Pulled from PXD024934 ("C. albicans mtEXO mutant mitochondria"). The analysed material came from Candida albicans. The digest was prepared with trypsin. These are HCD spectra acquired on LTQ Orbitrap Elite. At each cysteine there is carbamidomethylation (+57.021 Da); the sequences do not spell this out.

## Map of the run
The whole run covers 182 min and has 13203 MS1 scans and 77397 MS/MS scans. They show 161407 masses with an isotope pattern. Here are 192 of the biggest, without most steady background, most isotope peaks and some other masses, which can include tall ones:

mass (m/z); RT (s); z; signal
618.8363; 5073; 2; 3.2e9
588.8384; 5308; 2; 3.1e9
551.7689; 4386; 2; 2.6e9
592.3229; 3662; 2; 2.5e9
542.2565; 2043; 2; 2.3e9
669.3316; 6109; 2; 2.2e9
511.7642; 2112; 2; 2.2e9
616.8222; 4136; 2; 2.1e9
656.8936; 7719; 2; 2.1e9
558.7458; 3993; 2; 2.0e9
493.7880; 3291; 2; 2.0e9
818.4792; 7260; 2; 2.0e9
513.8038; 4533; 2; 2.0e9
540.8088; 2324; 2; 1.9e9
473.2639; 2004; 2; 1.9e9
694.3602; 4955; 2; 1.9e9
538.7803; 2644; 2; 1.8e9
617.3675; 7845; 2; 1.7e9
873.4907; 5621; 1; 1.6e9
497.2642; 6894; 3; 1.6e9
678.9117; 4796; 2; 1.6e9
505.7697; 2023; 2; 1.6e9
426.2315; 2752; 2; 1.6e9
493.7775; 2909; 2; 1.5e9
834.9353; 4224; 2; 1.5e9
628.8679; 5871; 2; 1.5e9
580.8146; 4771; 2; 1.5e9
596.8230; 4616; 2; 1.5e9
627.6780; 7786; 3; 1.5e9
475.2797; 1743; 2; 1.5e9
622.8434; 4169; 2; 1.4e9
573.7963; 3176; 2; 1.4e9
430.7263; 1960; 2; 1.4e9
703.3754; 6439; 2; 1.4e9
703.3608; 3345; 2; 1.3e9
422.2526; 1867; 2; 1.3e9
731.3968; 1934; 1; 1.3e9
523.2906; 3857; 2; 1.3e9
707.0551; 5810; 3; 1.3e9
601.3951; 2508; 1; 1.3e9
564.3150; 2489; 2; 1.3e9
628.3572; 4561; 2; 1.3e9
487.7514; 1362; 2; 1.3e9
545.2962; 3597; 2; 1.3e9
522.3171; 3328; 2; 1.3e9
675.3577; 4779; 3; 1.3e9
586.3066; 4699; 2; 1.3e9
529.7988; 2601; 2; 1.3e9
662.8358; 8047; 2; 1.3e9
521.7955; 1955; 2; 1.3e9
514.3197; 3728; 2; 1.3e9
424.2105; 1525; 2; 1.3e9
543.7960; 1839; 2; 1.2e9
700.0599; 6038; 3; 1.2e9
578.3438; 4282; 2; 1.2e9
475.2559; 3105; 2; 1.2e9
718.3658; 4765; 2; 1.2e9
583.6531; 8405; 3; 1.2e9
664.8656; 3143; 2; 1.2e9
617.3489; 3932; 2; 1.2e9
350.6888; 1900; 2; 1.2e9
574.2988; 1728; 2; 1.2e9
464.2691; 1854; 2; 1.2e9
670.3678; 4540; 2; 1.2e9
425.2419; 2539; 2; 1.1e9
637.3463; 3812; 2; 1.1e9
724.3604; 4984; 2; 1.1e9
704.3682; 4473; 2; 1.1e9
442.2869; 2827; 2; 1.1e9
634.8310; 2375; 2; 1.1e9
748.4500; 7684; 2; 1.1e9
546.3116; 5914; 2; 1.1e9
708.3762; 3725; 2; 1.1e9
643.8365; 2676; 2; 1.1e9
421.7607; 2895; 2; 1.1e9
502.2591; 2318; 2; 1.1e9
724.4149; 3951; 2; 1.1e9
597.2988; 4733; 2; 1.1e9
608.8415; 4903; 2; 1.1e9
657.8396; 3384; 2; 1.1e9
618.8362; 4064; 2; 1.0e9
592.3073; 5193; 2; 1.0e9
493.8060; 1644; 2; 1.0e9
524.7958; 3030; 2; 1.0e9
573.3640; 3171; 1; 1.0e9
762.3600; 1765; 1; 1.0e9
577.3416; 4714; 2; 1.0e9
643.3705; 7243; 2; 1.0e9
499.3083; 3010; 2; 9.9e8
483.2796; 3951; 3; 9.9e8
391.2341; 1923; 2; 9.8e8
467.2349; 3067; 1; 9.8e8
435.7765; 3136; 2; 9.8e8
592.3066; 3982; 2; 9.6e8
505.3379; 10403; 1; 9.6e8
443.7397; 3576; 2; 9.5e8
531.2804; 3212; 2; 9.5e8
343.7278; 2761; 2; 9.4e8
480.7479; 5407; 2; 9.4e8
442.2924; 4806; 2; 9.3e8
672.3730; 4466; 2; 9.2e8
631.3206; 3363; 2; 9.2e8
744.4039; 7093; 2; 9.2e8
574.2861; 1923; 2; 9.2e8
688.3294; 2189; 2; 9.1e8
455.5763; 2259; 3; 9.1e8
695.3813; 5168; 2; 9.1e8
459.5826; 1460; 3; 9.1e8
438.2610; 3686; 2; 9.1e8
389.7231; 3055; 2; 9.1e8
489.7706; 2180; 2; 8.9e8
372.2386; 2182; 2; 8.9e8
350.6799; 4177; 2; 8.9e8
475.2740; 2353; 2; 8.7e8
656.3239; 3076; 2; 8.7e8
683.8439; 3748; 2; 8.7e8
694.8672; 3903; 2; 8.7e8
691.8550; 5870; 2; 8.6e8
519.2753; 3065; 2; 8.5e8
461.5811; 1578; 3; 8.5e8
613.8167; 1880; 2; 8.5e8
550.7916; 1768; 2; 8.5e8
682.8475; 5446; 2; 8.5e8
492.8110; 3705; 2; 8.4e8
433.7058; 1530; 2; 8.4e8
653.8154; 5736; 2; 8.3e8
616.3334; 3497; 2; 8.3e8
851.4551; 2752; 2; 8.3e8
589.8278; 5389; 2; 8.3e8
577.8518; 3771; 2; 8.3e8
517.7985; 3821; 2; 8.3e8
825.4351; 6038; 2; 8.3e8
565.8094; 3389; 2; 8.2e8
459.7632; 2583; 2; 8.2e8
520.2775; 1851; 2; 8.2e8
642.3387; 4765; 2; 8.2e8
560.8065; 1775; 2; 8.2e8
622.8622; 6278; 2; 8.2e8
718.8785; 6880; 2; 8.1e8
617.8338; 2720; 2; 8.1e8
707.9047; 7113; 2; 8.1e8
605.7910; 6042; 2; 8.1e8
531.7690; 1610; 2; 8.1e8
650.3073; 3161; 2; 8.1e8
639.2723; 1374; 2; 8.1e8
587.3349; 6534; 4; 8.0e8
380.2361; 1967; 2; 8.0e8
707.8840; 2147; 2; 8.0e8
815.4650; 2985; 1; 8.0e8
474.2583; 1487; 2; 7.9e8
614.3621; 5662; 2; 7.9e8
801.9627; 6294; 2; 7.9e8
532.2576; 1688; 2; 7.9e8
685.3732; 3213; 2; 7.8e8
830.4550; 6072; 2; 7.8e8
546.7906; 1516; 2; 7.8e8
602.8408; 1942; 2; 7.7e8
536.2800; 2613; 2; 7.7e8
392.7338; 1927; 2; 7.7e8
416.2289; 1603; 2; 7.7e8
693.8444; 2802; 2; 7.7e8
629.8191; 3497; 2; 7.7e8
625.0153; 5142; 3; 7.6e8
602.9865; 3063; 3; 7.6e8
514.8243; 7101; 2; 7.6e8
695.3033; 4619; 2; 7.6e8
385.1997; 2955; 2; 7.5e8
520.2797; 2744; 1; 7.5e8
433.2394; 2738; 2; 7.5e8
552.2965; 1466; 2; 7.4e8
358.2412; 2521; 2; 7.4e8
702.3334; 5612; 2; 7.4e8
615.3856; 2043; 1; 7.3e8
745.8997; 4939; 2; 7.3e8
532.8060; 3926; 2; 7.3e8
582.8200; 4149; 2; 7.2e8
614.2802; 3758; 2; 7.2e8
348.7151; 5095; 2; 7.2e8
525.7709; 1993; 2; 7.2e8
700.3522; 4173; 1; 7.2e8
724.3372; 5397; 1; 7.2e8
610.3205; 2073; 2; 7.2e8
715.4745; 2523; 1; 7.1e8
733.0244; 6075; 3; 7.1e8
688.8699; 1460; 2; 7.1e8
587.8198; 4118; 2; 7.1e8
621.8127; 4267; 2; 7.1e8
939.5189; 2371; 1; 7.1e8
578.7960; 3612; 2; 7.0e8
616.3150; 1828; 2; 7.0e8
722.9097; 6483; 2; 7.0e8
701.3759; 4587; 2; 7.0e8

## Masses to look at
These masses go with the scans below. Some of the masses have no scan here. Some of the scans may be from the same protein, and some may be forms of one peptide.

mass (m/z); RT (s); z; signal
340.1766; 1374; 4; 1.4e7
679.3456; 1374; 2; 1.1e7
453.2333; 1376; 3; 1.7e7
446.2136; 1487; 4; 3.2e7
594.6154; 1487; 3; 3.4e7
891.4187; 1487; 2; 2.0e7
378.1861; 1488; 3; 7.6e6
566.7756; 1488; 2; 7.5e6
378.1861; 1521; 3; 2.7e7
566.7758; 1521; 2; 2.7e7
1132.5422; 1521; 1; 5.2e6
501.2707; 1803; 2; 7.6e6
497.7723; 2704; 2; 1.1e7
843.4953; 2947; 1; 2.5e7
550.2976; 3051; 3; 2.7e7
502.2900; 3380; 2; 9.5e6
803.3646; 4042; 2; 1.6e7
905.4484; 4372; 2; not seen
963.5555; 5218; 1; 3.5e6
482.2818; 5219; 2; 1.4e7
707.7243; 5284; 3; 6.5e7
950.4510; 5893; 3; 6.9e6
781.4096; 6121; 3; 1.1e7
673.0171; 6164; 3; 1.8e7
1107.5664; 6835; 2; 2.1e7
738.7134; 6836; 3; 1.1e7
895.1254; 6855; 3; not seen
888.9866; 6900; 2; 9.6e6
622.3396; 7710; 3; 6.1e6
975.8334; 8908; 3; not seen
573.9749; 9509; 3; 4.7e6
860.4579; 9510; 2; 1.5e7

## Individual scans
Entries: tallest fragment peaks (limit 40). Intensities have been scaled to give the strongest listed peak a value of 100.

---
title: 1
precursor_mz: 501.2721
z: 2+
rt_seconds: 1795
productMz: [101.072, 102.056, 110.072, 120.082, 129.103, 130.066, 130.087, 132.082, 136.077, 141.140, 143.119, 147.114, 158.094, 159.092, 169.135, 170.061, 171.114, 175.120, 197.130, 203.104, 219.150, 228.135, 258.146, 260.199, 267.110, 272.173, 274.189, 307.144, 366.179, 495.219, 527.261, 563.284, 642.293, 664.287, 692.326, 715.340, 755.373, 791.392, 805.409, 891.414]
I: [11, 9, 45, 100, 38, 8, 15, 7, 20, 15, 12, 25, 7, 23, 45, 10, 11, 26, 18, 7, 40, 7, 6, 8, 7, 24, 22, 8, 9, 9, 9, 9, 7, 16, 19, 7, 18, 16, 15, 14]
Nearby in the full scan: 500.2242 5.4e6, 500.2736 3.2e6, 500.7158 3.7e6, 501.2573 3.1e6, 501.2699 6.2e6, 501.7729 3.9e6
Proposed sequence: LPVEGTETR
How sure: 70%
Source protein: COP9 signalosome complex subunit 5 (JAB1, Q59PG6), if the peptide is right
Fragment ions: 102.06 [imm E] | 158.09 [y_1-NH3] | 175.12 [y_1] | 563.28 [y_5] | 692.33 [y_6] | 791.39 [y_7]

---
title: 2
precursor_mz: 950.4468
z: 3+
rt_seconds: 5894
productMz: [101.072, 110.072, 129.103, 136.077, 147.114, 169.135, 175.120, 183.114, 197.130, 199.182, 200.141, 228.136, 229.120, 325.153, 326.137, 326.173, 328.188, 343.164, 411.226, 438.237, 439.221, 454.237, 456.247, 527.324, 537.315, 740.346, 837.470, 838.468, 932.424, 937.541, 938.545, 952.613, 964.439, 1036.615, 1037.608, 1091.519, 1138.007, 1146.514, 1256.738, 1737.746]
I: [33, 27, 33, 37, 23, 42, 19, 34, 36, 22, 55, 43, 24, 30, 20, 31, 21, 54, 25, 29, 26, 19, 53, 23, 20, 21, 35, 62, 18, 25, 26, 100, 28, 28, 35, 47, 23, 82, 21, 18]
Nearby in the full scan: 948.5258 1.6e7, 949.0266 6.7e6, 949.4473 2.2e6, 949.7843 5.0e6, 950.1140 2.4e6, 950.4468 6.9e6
Proposed sequence: QVDLVPVEQTTGEEDEISHFNCTAK via the M+3 peak
How sure: 90%
Source protein: RanBD1 domain-containing protein (CAALFM_C205530CA, A0A1D8PHF9)
Fragment ions: 101.07 [a_1] | 110.07 [imm H] | 129.10 [y_1-H2O] | 147.11 [y_1] | 169.14 [int VP-CO] | 197.13 [int VP] | 200.14 [a_2] | 228.14 [b_2] | 229.12 [int DL] | 325.15 [b_3-H2O] | 326.14 [b_3-NH3] | 326.17 [int PVE] | 328.19 [int VDL] | 343.16 [b_3] | 438.24 [b_4-H2O] | 439.22 [b_4-NH3] | 456.25 [b_4] | 740.35 [y_6] | 964.44 [y_8] | 1138.01 [y_20-NH3++] | 1146.51 [y_20++] | 1737.75 [y_15]

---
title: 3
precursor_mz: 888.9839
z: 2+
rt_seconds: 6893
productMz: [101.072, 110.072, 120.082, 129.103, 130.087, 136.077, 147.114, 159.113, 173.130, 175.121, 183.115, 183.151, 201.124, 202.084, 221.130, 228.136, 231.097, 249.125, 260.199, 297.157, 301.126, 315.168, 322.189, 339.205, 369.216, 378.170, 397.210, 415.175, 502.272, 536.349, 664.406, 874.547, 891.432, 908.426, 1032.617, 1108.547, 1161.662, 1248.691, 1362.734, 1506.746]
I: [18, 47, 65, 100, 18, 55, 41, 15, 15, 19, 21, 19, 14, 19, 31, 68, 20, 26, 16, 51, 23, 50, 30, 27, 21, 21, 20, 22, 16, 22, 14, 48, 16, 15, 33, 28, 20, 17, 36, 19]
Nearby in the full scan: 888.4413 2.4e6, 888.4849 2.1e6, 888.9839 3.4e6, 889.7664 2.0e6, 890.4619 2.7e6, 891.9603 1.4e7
Proposed sequence: LNSVNSEGTPIQYLLK via the M+1 peak
How sure: 99%
Source protein: RanBD1 domain-containing protein (CAALFM_C205530CA, A0A1D8PHF9)
Fragment ions: 101.07 [imm Q] | 129.10 [y_1-H2O] | 130.09 [y_1-NH3] | 136.08 [imm Y] | 147.11 [y_1] | 202.08 [int NS] | 228.14 [b_2] | 260.20 [y_2] | 297.16 [b_3-H2O] | 315.17 [b_3] | 339.21 [int PIQ] | 369.22 [int GTPI] | 397.21 [b_4-NH3] | 502.27 [int PIQY] | 536.35 [y_4] | 664.41 [y_5] | 874.55 [y_7] | 1032.62 [y_9] | 1161.66 [y_10] | 1248.69 [y_11] | 1362.73 [y_12]

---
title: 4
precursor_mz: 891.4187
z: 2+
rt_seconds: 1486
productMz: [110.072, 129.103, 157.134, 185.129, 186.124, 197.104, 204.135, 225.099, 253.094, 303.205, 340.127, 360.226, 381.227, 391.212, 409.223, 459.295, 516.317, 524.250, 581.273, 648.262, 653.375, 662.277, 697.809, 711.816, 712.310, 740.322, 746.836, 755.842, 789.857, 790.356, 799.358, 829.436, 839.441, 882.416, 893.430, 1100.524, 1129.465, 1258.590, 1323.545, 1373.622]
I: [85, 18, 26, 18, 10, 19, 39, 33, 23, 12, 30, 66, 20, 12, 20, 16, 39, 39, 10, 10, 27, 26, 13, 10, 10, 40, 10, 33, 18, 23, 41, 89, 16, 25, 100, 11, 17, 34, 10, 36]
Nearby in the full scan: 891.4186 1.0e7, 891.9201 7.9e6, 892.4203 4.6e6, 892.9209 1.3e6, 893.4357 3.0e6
Proposed sequence: ALSHDGTCTGEHGVGVGK
How sure: 99%
Source protein: D-lactate dehydrogenase (cytochrome) (DLD1, A0A1D8PGR9)
Fragment ions: 110.07 [imm H] | 129.10 [y_1-H2O] | 157.13 [a_2] | 185.13 [b_2] | 186.12 [y_2-H2O] | 197.10 [int SH-CO] | 204.14 [y_2] | 225.10 [int SH] | 253.09 [int HD] | 303.21 [y_3] | 340.13 [int SHD] | 360.23 [y_4] | 381.23 [a_4] | 391.21 [b_4-H2O] | 409.22 [b_4] | 459.30 [y_5] | 516.32 [y_6] | 524.25 [b_5] | 581.27 [b_6] | 653.38 [y_7] | 662.28 [b_13++] | 711.82 [b_14++] | 740.32 [b_15++] | 746.84 [y_15-H2O++] | 755.84 [y_15++] | 789.86 [b_16++] | 790.36 [y_16-H2O++] | 799.36 [y_16++] | 839.44 [y_9] | 882.42 [prec-H2O++] | 1100.52 [y_11] | 1129.47 [b_11] | 1258.59 [y_13] | 1323.55 [b_13] | 1373.62 [y_14]

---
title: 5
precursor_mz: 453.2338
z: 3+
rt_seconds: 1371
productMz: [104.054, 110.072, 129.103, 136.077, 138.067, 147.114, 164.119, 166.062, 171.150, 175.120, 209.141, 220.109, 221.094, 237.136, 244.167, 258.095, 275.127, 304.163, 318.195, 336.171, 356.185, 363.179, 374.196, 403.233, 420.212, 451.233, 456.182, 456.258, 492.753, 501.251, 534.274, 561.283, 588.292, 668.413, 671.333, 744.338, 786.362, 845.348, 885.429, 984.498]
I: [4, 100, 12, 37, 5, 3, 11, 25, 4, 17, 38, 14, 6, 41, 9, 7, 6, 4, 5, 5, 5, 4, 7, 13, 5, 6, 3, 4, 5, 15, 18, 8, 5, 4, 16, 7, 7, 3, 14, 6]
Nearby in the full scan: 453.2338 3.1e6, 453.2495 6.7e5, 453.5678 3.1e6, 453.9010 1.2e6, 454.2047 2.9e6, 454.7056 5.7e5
Proposed sequence: VHHVVDHMVER
How sure: 99%
Source protein: D-lactate dehydrogenase (cytochrome) (DLD1, A0A1D8PGR9)
Fragment ions: 104.05 [imm M] | 110.07 [imm H] | 175.12 [y_1] | 209.14 [a_2] | 237.14 [b_2] | 275.13 [int HH] | 304.16 [y_2] | 336.17 [y_5++] | 356.19 [b_3-H2O] | 374.20 [b_3] | 403.23 [y_3] | 420.21 [y_10+++] | 451.23 [int HVVD] | 492.75 [y_8++] | 534.27 [y_4] | 561.28 [y_9++] | 671.33 [y_5] | 786.36 [y_6] | 885.43 [y_7] | 984.50 [y_8]

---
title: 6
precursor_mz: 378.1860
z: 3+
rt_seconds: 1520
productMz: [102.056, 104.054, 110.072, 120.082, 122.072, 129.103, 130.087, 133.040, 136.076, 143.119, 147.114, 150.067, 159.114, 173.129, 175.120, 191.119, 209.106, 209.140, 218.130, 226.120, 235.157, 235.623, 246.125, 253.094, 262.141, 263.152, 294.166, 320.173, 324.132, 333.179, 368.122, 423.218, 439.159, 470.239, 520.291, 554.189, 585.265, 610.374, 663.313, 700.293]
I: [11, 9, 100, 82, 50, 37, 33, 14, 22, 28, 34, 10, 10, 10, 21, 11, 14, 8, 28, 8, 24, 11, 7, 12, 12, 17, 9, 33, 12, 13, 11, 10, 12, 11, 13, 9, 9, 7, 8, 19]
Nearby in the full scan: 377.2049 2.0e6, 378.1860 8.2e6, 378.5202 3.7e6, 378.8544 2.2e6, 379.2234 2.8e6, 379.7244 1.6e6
Proposed sequence: QKDFGSHADK
How sure: 90%
Source protein: COP9 signalosome complex subunit 5 (JAB1, Q59PG6)
Fragment ions: 110.07 [imm H] | 120.08 [imm F] | 129.10 [y_1-H2O] | 130.09 [y_1-NH3] | 147.11 [y_1] | 235.62 [y_4++] | 262.14 [y_2] | 324.13 [int HAD] | 333.18 [y_3] | 470.24 [y_4] | 663.31 [b_6]

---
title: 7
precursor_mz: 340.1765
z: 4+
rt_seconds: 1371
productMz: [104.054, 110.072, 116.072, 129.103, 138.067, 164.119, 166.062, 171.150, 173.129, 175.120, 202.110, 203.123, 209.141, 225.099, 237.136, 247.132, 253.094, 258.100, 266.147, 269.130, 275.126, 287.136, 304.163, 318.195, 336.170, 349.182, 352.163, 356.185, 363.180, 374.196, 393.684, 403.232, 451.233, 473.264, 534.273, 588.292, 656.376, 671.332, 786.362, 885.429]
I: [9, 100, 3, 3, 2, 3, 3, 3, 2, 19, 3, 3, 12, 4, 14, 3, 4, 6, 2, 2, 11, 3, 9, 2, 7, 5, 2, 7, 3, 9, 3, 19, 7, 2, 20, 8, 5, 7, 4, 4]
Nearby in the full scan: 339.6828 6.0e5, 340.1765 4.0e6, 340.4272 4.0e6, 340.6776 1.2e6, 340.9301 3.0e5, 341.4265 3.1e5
The same neutral mass as scan 5, in a different charge state and at about the same time. Shared peaks include that scan's y_1, y_2, y_3, y_4, y_5, y_5++, y_6 and y_7.
Proposed sequence: VHHVVDHMVER
How sure: 99%
Source protein: D-lactate dehydrogenase (cytochrome) (DLD1, A0A1D8PGR9)
Fragment ions: 104.05 [imm M] | 110.07 [imm H] | 175.12 [y_1] | 209.14 [a_2] | 225.10 [int DH-CO] | 237.14 [b_2] | 247.13 [int HH-CO] | 253.09 [int DH] | 275.13 [int HH] | 287.14 [y_2-NH3] | 304.16 [y_2] | 336.17 [y_5++] | 352.16 [int VDH] | 356.19 [b_3-H2O] | 374.20 [b_3] | 393.68 [y_6++] | 403.23 [y_3] | 451.23 [int HVVD] | 473.26 [b_4] | 534.27 [y_4] | 671.33 [y_5] | 786.36 [y_6] | 885.43 [y_7]

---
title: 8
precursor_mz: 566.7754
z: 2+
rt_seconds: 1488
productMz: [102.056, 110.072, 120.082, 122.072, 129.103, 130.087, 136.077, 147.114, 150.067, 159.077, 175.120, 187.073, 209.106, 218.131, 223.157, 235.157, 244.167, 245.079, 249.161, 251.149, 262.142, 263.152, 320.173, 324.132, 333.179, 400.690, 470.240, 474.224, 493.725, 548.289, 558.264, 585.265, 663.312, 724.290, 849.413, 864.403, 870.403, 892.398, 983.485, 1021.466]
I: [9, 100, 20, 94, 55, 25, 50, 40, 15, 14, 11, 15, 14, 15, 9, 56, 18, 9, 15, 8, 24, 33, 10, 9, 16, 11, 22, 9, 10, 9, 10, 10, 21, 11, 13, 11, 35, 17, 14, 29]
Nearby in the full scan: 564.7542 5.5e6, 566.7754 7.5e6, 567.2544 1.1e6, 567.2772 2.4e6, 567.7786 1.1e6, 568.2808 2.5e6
The same neutral mass as scan 6, at another charge. Shared peaks include that scan's b_6, y_1, y_2, y_3 and y_4.
Proposed sequence: QKDFGSHADK
How sure: 90%
Source protein: COP9 signalosome complex subunit 5 (JAB1, Q59PG6)
Fragment ions: 110.07 [imm H] | 120.08 [imm F] | 129.10 [y_1-H2O] | 130.09 [y_1-NH3] | 147.11 [y_1] | 262.14 [y_2] | 324.13 [int HAD] | 333.18 [y_3] | 400.69 [b_7++] | 470.24 [y_4] | 493.73 [b_9++] | 558.26 [prec-NH3++] | 663.31 [b_6]

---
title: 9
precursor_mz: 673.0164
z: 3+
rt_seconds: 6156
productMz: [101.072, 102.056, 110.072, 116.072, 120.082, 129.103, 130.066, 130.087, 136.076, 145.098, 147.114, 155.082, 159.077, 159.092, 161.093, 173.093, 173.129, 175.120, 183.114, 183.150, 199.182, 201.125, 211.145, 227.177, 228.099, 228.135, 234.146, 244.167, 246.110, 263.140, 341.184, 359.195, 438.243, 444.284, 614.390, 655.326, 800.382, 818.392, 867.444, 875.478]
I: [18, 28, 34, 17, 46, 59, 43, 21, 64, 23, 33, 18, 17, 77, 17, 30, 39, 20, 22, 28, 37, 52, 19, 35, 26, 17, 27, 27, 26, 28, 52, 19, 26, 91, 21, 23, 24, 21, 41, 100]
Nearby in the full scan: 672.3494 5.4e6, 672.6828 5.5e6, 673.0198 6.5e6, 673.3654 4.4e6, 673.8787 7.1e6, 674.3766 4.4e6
Proposed sequence: DKDDVQVWTTDVAVPISK via the M+1 peak
How sure: 90%
Source protein: D-lactate dehydrogenase (cytochrome) (DLD1, A0A1D8PGR9)
Fragment ions: 101.07 [imm Q] | 129.10 [y_1-H2O] | 130.09 [y_1-NH3] | 147.11 [y_1] | 159.09 [imm W] | 234.15 [y_2] | 444.28 [y_4] | 614.39 [y_6] | 800.38 [b_7]

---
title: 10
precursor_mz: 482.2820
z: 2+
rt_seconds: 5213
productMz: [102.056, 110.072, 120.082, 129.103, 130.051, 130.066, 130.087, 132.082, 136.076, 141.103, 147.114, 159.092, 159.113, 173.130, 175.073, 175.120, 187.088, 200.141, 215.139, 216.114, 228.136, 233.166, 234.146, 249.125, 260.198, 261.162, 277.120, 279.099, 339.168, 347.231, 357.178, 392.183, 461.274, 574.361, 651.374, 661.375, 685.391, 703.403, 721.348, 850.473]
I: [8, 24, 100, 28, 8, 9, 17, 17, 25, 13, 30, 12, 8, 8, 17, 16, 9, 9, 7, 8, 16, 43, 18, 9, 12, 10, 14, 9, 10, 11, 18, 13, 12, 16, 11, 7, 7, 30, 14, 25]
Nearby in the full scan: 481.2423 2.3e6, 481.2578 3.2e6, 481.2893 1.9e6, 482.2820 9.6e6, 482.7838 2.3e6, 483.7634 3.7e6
Proposed sequence: IFELNLSK
How sure: 99%
Source protein: RanBD1 domain-containing protein (CAALFM_C205530CA, A0A1D8PHF9)
Fragment ions: 102.06 [imm E] | 120.08 [imm F] | 129.10 [y_1-H2O] | 130.09 [y_1-NH3] | 147.11 [y_1] | 200.14 [int LN-CO] | 228.14 [int LN] | 233.17 [a_2] | 234.15 [y_2] | 249.13 [int FE-CO] | 261.16 [b_2] | 277.12 [int FE] | 339.17 [int ELN-H2O] | 347.23 [y_3] | 357.18 [int ELN] | 461.27 [y_4] | 574.36 [y_5] | 685.39 [y_6-H2O] | 703.40 [y_6] | 850.47 [y_7]

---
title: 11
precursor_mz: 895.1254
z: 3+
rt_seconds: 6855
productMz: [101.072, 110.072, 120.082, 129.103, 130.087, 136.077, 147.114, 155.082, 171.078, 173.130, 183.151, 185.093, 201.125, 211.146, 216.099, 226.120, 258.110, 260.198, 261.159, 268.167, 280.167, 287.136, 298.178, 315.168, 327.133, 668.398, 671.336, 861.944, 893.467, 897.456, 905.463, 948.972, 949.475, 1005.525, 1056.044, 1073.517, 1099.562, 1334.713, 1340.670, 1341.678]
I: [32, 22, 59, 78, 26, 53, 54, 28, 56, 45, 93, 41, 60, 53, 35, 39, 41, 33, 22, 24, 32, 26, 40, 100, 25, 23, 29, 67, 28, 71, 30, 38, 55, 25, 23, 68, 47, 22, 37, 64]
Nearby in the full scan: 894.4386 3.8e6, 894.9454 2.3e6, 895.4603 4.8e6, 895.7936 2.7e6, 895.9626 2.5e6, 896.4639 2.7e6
Proposed sequence: STSPLSTLSSPQYANEKDFEAGLLK
How sure: 90%
Source protein: D-lactate dehydrogenase (cytochrome) (DLD1, A0A1D8PGR9)
Fragment ions: 101.07 [imm Q] | 120.08 [imm F] | 129.10 [y_1-H2O] | 130.09 [y_1-NH3] | 136.08 [imm Y] | 147.11 [y_1] | 171.08 [b_2-H2O] | 258.11 [b_3-H2O] | 260.20 [y_2] | 280.17 [int SPL-H2O] | 298.18 [int SPL] | 861.94 [y_15++] | 905.46 [y_16++] | 948.97 [y_17++] | 949.48 [y_17++ 13C] | 1005.53 [y_18++] | 1056.04 [y_19++] | 1099.56 [y_20++] | 1334.71 [y_12]

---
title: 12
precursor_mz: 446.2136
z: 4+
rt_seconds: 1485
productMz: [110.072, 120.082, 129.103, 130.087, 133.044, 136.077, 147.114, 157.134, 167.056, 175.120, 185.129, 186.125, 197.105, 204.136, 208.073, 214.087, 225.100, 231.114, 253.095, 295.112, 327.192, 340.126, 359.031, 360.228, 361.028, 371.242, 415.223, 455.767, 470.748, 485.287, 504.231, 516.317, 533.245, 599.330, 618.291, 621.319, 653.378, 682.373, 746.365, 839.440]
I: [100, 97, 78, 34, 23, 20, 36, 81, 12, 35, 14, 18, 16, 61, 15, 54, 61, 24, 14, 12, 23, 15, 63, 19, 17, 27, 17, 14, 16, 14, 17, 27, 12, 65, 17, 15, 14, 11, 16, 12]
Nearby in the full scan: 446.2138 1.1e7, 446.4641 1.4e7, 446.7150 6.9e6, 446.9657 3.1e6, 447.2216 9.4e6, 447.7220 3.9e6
Same neutral mass as scan 4, in a different charge state and at about the same time. Recurring here: that scan's b_2, y_2, y_4, y_6, y_7 and y_9.
Proposed sequence: ALSHDGTCTGEHGVGVGK
How sure: 99%
Source protein: D-lactate dehydrogenase (cytochrome) (DLD1, A0A1D8PGR9)
Fragment ions: 110.07 [imm H] | 129.10 [y_1-H2O] | 130.09 [y_1-NH3] | 133.04 [imm C(cam)] | 147.11 [y_1] | 157.13 [a_2] | 185.13 [b_2] | 186.13 [y_2-H2O] | 204.14 [y_2] | 327.19 [y_7++] | 340.13 [int SHD] | 360.23 [y_4] | 470.75 [y_10++] | 504.23 [y_15+++] | 516.32 [y_6] | 533.25 [y_16+++] | 653.38 [y_7] | 839.44 [y_9]

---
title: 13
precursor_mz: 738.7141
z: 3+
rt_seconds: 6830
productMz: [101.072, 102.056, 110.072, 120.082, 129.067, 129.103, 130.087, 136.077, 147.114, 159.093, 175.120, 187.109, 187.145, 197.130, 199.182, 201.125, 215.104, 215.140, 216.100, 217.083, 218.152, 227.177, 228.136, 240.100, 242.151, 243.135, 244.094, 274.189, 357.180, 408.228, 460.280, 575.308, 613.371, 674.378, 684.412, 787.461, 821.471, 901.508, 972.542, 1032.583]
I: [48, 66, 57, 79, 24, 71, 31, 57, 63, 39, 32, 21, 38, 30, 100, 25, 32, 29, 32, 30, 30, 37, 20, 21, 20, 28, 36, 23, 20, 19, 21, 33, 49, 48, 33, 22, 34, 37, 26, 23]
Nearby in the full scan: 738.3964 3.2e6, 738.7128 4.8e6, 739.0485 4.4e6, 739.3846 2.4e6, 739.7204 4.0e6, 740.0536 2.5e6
Proposed sequence: LGGPTLESTEEQANLVDEIAK
How sure: 90%
Source protein: D-lactate dehydrogenase (cytochrome) (DLD1, A0A1D8PGR9)
Fragment ions: 101.07 [imm Q] | 102.06 [imm E] | 129.10 [y_1-H2O] | 130.09 [y_1-NH3] | 147.11 [y_1] | 201.13 [y_2-NH3] | 218.15 [y_2] | 228.14 [b_3] | 408.23 [b_5-H2O] | 460.28 [y_4] | 575.31 [y_5] | 674.38 [y_6] | 787.46 [y_7] | 901.51 [y_8] | 972.54 [y_9]

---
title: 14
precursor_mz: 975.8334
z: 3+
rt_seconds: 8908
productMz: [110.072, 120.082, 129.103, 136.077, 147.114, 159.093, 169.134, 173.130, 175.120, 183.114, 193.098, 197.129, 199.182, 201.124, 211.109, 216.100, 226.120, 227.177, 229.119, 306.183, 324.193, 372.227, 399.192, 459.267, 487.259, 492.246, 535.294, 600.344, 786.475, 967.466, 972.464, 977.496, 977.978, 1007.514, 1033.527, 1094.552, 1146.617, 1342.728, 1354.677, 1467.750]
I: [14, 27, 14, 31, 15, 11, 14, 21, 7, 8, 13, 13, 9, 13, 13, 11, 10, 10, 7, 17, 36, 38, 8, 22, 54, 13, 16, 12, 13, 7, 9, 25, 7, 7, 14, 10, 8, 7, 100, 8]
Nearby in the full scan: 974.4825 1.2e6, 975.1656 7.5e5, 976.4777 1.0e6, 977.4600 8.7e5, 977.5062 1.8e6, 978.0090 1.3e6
Proposed sequence: none found

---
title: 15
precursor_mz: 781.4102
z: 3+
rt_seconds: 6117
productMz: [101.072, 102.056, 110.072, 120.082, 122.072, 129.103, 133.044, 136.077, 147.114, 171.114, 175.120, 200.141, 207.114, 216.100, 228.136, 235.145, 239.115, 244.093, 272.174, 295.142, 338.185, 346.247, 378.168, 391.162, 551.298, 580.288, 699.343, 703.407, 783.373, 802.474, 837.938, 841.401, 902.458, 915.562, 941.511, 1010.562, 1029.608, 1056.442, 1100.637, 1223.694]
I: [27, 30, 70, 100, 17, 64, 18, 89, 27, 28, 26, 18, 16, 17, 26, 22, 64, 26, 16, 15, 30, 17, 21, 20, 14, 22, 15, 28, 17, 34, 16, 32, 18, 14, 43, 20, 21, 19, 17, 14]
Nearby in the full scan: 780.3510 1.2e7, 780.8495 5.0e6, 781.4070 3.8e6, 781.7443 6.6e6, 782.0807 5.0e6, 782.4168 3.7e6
Against scan 13, the neutral mass is about 128.09 Da heavier. Shared peaks include that scan's b_3 and y_1. Moved by the same mass: scan 13's y_2 to 346.25 (y_3 here), y_5 to 703.41 (y_6 here), y_6 to 802.47 (y_7 here), y_7 to 915.56 (y_8 here), y_8 to 1029.61 (y_9 here).
Proposed sequence: LGGPTLESTEEQANLVDEIAKK
How sure: 99%
Source protein: D-lactate dehydrogenase (cytochrome) (DLD1, A0A1D8PGR9)
Fragment ions: 101.07 [imm Q] | 102.06 [imm E] | 129.10 [y_1-H2O] | 147.11 [y_1] | 171.11 [b_2] | 200.14 [a_3] | 228.14 [b_3] | 346.25 [y_3] | 703.41 [y_6] | 802.47 [y_7] | 837.94 [y_15++] | 902.46 [y_16++] | 915.56 [y_8] | 1029.61 [y_9] | 1100.64 [y_10]

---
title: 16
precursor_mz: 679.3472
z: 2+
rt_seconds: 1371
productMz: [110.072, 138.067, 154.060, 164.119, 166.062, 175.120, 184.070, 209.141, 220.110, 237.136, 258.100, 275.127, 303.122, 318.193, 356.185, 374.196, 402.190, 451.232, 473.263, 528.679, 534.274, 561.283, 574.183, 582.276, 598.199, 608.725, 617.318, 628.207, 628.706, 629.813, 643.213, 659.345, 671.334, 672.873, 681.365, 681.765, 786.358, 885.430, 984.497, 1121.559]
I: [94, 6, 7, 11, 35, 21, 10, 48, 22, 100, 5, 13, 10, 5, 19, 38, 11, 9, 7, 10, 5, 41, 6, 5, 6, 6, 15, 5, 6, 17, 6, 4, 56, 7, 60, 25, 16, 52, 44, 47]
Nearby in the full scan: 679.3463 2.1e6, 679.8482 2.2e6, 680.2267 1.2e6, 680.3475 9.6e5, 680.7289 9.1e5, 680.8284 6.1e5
Same neutral mass as scan 5, at another charge and at about the same time. Shared peaks include that scan's b_3, y_1, y_4, y_5, y_6, y_7, y_8 and y_9++.
Proposed sequence: VHHVVDHMVER
How sure: 99%
Source protein: D-lactate dehydrogenase (cytochrome) (DLD1, A0A1D8PGR9)
Fragment ions: 110.07 [imm H] | 175.12 [y_1] | 209.14 [a_2] | 237.14 [b_2] | 275.13 [int HH] | 356.19 [b_3-H2O] | 374.20 [b_3] | 451.23 [int HVVD] | 473.26 [b_4] | 534.27 [y_4] | 561.28 [y_9++] | 629.81 [y_10++] | 671.33 [y_5] | 786.36 [y_6] | 885.43 [y_7] | 984.50 [y_8] | 1121.56 [y_9]

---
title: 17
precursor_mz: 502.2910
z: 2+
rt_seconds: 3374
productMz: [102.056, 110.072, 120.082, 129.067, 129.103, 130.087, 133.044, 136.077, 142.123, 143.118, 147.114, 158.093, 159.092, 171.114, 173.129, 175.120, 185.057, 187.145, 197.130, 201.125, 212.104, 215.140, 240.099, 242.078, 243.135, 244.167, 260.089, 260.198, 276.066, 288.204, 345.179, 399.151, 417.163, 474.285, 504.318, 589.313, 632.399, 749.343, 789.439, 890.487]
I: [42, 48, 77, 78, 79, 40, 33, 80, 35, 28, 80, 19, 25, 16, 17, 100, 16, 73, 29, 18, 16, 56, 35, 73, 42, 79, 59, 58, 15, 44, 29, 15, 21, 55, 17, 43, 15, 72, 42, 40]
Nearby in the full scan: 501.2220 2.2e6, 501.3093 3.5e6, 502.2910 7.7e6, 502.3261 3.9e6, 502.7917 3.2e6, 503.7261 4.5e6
Proposed sequence: ITADTEILK
How sure: 99%
Source protein: RanBD1 domain-containing protein (CAALFM_C205530CA, A0A1D8PHF9)
Fragment ions: 102.06 [imm E] | 129.10 [y_1-H2O] | 130.09 [y_1-NH3] | 147.11 [y_1] | 187.15 [a_2] | 197.13 [b_2-H2O] | 215.14 [b_2] | 260.20 [y_2] | 417.16 [int ADTE] | 789.44 [y_7] | 890.49 [y_8]

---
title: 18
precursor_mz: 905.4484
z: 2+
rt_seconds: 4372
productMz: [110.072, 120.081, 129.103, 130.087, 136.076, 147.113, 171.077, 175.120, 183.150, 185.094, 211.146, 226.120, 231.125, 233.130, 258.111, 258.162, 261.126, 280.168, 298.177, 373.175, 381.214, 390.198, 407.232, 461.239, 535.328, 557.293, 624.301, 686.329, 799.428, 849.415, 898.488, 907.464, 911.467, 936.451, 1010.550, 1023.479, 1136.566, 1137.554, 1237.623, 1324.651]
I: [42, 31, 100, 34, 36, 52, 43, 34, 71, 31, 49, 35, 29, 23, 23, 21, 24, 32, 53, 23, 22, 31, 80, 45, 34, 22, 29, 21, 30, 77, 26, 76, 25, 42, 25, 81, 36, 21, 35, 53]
Proposed sequence: STSPLSTLSSPQYANEK
How sure: 99%
Source protein: D-lactate dehydrogenase (cytochrome) (DLD1, A0A1D8PGR9)
Fragment ions: 129.10 [y_1-H2O] | 130.09 [y_1-NH3] | 136.08 [imm Y] | 147.11 [y_1] | 171.08 [b_2-H2O] | 183.15 [int PL-CO] | 185.09 [int SP] | 211.15 [int PL] | 226.12 [int PQ] | 258.11 [b_3-H2O] | 280.17 [int SPL-H2O] | 298.18 [int SPL] | 373.18 [b_4] | 390.20 [y_3] | 461.24 [y_4] | 624.30 [y_5] | 849.42 [y_7] | 936.45 [y_8] | 1023.48 [y_9] | 1136.57 [y_10] | 1237.62 [y_11] | 1324.65 [y_12]
Further peaks fit a co-eluting peptide: KGEEIEIVGGFDKPYK/2 at m/z 904.97, with 407.23 [y_3] | 535.33 [y_4] | 557.29 [b_5] | 799.43 [b_7] | 898.49 [b_8] | 911.47 [y_8]

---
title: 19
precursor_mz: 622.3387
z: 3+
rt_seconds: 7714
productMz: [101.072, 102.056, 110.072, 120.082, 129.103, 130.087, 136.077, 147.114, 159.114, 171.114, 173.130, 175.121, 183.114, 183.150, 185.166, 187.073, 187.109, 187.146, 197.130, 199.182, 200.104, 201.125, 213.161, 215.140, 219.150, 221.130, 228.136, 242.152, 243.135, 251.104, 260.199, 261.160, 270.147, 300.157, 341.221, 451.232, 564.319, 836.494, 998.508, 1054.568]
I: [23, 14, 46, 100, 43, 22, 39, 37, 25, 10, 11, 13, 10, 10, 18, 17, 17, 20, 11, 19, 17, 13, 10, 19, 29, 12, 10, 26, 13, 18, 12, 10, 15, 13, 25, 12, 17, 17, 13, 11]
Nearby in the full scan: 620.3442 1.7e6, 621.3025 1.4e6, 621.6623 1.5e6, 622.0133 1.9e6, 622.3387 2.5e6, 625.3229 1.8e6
Proposed sequence: unassigned

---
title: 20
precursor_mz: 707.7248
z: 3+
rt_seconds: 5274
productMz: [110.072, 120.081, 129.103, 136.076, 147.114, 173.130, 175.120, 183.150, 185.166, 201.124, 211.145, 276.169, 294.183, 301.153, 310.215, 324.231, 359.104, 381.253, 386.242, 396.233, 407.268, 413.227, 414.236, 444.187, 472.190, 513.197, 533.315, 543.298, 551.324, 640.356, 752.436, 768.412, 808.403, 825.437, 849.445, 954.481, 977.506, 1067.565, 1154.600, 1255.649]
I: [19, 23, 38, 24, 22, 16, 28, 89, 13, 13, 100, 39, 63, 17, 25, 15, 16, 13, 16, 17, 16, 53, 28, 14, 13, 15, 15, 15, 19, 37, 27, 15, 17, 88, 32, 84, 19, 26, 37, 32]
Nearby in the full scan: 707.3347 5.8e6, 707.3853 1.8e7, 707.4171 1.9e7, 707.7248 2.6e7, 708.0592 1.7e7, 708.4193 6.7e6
Proposed sequence: IPIVANSGLTSLEGQNIHTR via the M+1 peak
How sure: 95%
Source protein: D-lactate dehydrogenase (cytochrome) (DLD1, A0A1D8PGR9)
Fragment ions: 110.07 [imm H] | 173.13 [int SL-CO] | 175.12 [y_1] | 183.15 [a_2] | 201.12 [int SL] | 211.15 [b_2] | 276.17 [y_2] | 310.22 [int PIV] | 324.23 [b_3] | 381.25 [int PIVA] | 413.23 [y_3] | 640.36 [y_5] | 752.44 [b_8] | 768.41 [y_6] | 808.40 [y_7-NH3] | 825.44 [y_7] | 849.45 [y_16++] | 954.48 [y_8] | 1067.57 [y_9] | 1154.60 [y_10] | 1255.65 [y_11]

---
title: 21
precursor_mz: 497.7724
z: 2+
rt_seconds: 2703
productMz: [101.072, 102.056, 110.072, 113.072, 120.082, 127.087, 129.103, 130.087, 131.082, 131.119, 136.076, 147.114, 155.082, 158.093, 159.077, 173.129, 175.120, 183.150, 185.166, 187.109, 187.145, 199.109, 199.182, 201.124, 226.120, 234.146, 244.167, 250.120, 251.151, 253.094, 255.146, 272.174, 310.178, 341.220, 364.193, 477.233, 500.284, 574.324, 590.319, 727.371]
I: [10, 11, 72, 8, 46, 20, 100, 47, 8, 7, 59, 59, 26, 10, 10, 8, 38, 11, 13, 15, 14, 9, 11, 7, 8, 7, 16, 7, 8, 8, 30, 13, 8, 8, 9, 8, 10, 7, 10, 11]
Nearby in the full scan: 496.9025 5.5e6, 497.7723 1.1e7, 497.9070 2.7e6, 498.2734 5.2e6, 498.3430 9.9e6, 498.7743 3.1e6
Proposed sequence: GPLHLDQSK
How sure: 99%
Source protein: RanBD1 domain-containing protein (CAALFM_C205530CA, A0A1D8PHF9)
Fragment ions: 101.07 [imm Q] | 110.07 [imm H] | 127.09 [a_2] | 129.10 [y_1-H2O] | 130.09 [y_1-NH3] | 147.11 [y_1] | 155.08 [b_2] | 234.15 [y_2] | 364.19 [y_6++] | 477.23 [y_4] | 590.32 [y_5] | 727.37 [y_6]

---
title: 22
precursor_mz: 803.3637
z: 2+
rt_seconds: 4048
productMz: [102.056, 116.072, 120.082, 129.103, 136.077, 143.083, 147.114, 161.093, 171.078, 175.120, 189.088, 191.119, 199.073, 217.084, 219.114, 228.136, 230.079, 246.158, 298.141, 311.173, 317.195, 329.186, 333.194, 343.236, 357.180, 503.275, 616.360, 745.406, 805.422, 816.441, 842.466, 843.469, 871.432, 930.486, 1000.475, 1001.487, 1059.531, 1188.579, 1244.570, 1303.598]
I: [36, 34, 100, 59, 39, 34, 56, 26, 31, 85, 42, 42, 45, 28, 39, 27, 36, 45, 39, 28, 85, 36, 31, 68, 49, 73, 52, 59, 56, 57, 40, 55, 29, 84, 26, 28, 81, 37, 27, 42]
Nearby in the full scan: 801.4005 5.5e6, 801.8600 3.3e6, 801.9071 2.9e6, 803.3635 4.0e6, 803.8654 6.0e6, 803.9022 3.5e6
Proposed sequence: STNDEENAELWAAR
How sure: 99%
Source protein: D-lactate dehydrogenase (cytochrome) (DLD1, A0A1D8PGR9)
Fragment ions: 102.06 [imm E] | 143.08 [int AA] | 161.09 [a_2] | 171.08 [b_2-H2O] | 175.12 [y_1] | 189.09 [b_2] | 230.08 [int ND] | 246.16 [y_2] | 317.20 [y_3] | 503.28 [y_4] | 616.36 [y_5] | 745.41 [y_6] | 816.44 [y_7] | 930.49 [y_8] | 1059.53 [y_9] | 1188.58 [y_10] | 1303.60 [y_11]

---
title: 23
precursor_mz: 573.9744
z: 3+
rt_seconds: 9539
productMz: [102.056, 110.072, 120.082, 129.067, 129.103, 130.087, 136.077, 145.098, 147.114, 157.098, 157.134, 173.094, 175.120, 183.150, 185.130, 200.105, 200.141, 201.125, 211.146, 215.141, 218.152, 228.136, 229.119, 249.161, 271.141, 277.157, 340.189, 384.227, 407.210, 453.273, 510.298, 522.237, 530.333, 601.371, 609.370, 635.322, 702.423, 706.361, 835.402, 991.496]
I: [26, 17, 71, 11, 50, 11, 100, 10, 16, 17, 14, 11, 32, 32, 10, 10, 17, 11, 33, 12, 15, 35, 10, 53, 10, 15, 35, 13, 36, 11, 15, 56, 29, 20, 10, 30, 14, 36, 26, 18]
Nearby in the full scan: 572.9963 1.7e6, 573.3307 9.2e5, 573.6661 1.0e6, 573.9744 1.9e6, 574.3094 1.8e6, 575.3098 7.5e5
Proposed sequence: YLPLELGVEAIDTMR
How sure: 99%
Source protein: D-lactate dehydrogenase (cytochrome) (DLD1, A0A1D8PGR9)
Fragment ions: 102.06 [imm E] | 136.08 [imm Y] | 157.13 [int AI-CO] | 175.12 [y_1] | 183.15 [int LP-CO] | 185.13 [int AI] | 201.13 [int VE-CO] | 211.15 [int LP] | 229.12 [int VE] | 249.16 [a_2] | 277.16 [b_2] | 340.19 [int PLE] | 407.21 [y_3] | 453.27 [int LPLE] | 510.30 [int PLELG] | 522.24 [y_4] | 635.32 [y_5] | 706.36 [y_6] | 835.40 [y_7] | 991.50 [y_9]
Further peaks fit a co-eluting peptide: GVINIVSGFGATAGAAIAK/3 at m/z 573.00, with 147.11 [y_1] | 157.10 [b_2] | 218.15 [y_2] | 384.23 [b_4] | 530.33 [y_6] | 601.37 [y_7] | 702.42 [y_8]

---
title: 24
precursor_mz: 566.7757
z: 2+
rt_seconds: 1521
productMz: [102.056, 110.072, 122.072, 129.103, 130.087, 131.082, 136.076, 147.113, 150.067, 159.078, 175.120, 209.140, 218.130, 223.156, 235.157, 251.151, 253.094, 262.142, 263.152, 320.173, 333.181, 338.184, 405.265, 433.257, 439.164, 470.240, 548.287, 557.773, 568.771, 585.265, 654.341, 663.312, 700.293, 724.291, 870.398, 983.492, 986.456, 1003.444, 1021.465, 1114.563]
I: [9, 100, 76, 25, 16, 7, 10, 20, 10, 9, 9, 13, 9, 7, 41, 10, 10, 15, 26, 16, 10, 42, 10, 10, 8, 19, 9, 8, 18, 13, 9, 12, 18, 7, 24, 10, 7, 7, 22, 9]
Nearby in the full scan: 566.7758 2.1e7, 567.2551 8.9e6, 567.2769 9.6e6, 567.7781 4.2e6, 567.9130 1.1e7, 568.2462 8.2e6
Same precursor as scan 8. The peaks in common include that scan's b_6, y_1, y_2, y_3 and y_4.
Proposed sequence: QKDFGSHADK
How sure: 90%
Source protein: COP9 signalosome complex subunit 5 (JAB1, Q59PG6)
Fragment ions: 110.07 [imm H] | 129.10 [y_1-H2O] | 130.09 [y_1-NH3] | 147.11 [y_1] | 262.14 [y_2] | 333.18 [y_3] | 470.24 [y_4] | 557.77 [prec-H2O++] | 663.31 [b_6] | 986.46 [y_9-H2O]

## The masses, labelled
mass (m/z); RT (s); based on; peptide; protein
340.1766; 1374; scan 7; VHHVVDHMVER; DLD1
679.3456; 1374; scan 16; VHHVVDHMVER; DLD1
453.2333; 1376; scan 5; VHHVVDHMVER; DLD1
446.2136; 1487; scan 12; ALSHDGTCTGEHGVGVGK; DLD1
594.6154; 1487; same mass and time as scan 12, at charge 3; ALSHDGTCTGEHGVGVGK; DLD1
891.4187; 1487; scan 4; ALSHDGTCTGEHGVGVGK; DLD1
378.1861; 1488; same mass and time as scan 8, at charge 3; QKDFGSHADK; JAB1
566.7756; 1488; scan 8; QKDFGSHADK; JAB1
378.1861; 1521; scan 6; QKDFGSHADK; JAB1
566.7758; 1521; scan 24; QKDFGSHADK; JAB1
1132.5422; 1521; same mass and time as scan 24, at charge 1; QKDFGSHADK; JAB1
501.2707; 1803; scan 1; LPVEGTETR (uncertain); JAB1, if the peptide is right
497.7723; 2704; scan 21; GPLHLDQSK; RanBD1 domain-containing protein (A0A1D8PHF9)
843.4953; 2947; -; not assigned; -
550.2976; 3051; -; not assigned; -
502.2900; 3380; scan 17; ITADTEILK; RanBD1 domain-containing protein (A0A1D8PHF9)
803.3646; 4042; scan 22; STNDEENAELWAAR; DLD1
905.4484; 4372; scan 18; STSPLSTLSSPQYANEK; DLD1
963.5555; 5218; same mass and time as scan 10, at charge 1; IFELNLSK; RanBD1 domain-containing protein (A0A1D8PHF9)
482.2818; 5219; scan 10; IFELNLSK; RanBD1 domain-containing protein (A0A1D8PHF9)
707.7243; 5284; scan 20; IPIVANSGLTSLEGQNIHTR via the M+1 peak; DLD1
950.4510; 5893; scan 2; QVDLVPVEQTTGEEDEISHFNCTAK via the M+3 peak; RanBD1 domain-containing protein (A0A1D8PHF9)
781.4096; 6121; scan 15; LGGPTLESTEEQANLVDEIAKK; DLD1
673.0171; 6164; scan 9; DKDDVQVWTTDVAVPISK via the M+1 peak; DLD1
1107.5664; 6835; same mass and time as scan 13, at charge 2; LGGPTLESTEEQANLVDEIAK; DLD1
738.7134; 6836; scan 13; LGGPTLESTEEQANLVDEIAK; DLD1
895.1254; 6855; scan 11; STSPLSTLSSPQYANEKDFEAGLLK; DLD1
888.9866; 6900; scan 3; LNSVNSEGTPIQYLLK via the M+1 peak; RanBD1 domain-containing protein (A0A1D8PHF9)
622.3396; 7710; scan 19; not assigned; -
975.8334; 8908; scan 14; not assigned; -
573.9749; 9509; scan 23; YLPLELGVEAIDTMR; DLD1
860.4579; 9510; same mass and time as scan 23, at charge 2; YLPLELGVEAIDTMR; DLD1

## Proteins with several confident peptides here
- Scans 2, 3, 10, 17 and 21: 5 peptides of RanBD1 domain-containing protein (CAALFM_C205530CA, A0A1D8PHF9). These scans cover residues 250-282, 293-301, 325-333 and 347-362 of its 385 residues.
- Scans 4, 5, 7, 9, 11, 12, 13, 15, 16, 18, 20, 22 and 23: 10 peptides of D-lactate dehydrogenase (cytochrome) (DLD1, A0A1D8PGR9). These scans cover residues 65-89, 151-170, 371-392, 401-414, 431-448, 494-522 and 525-539 of its 584 residues.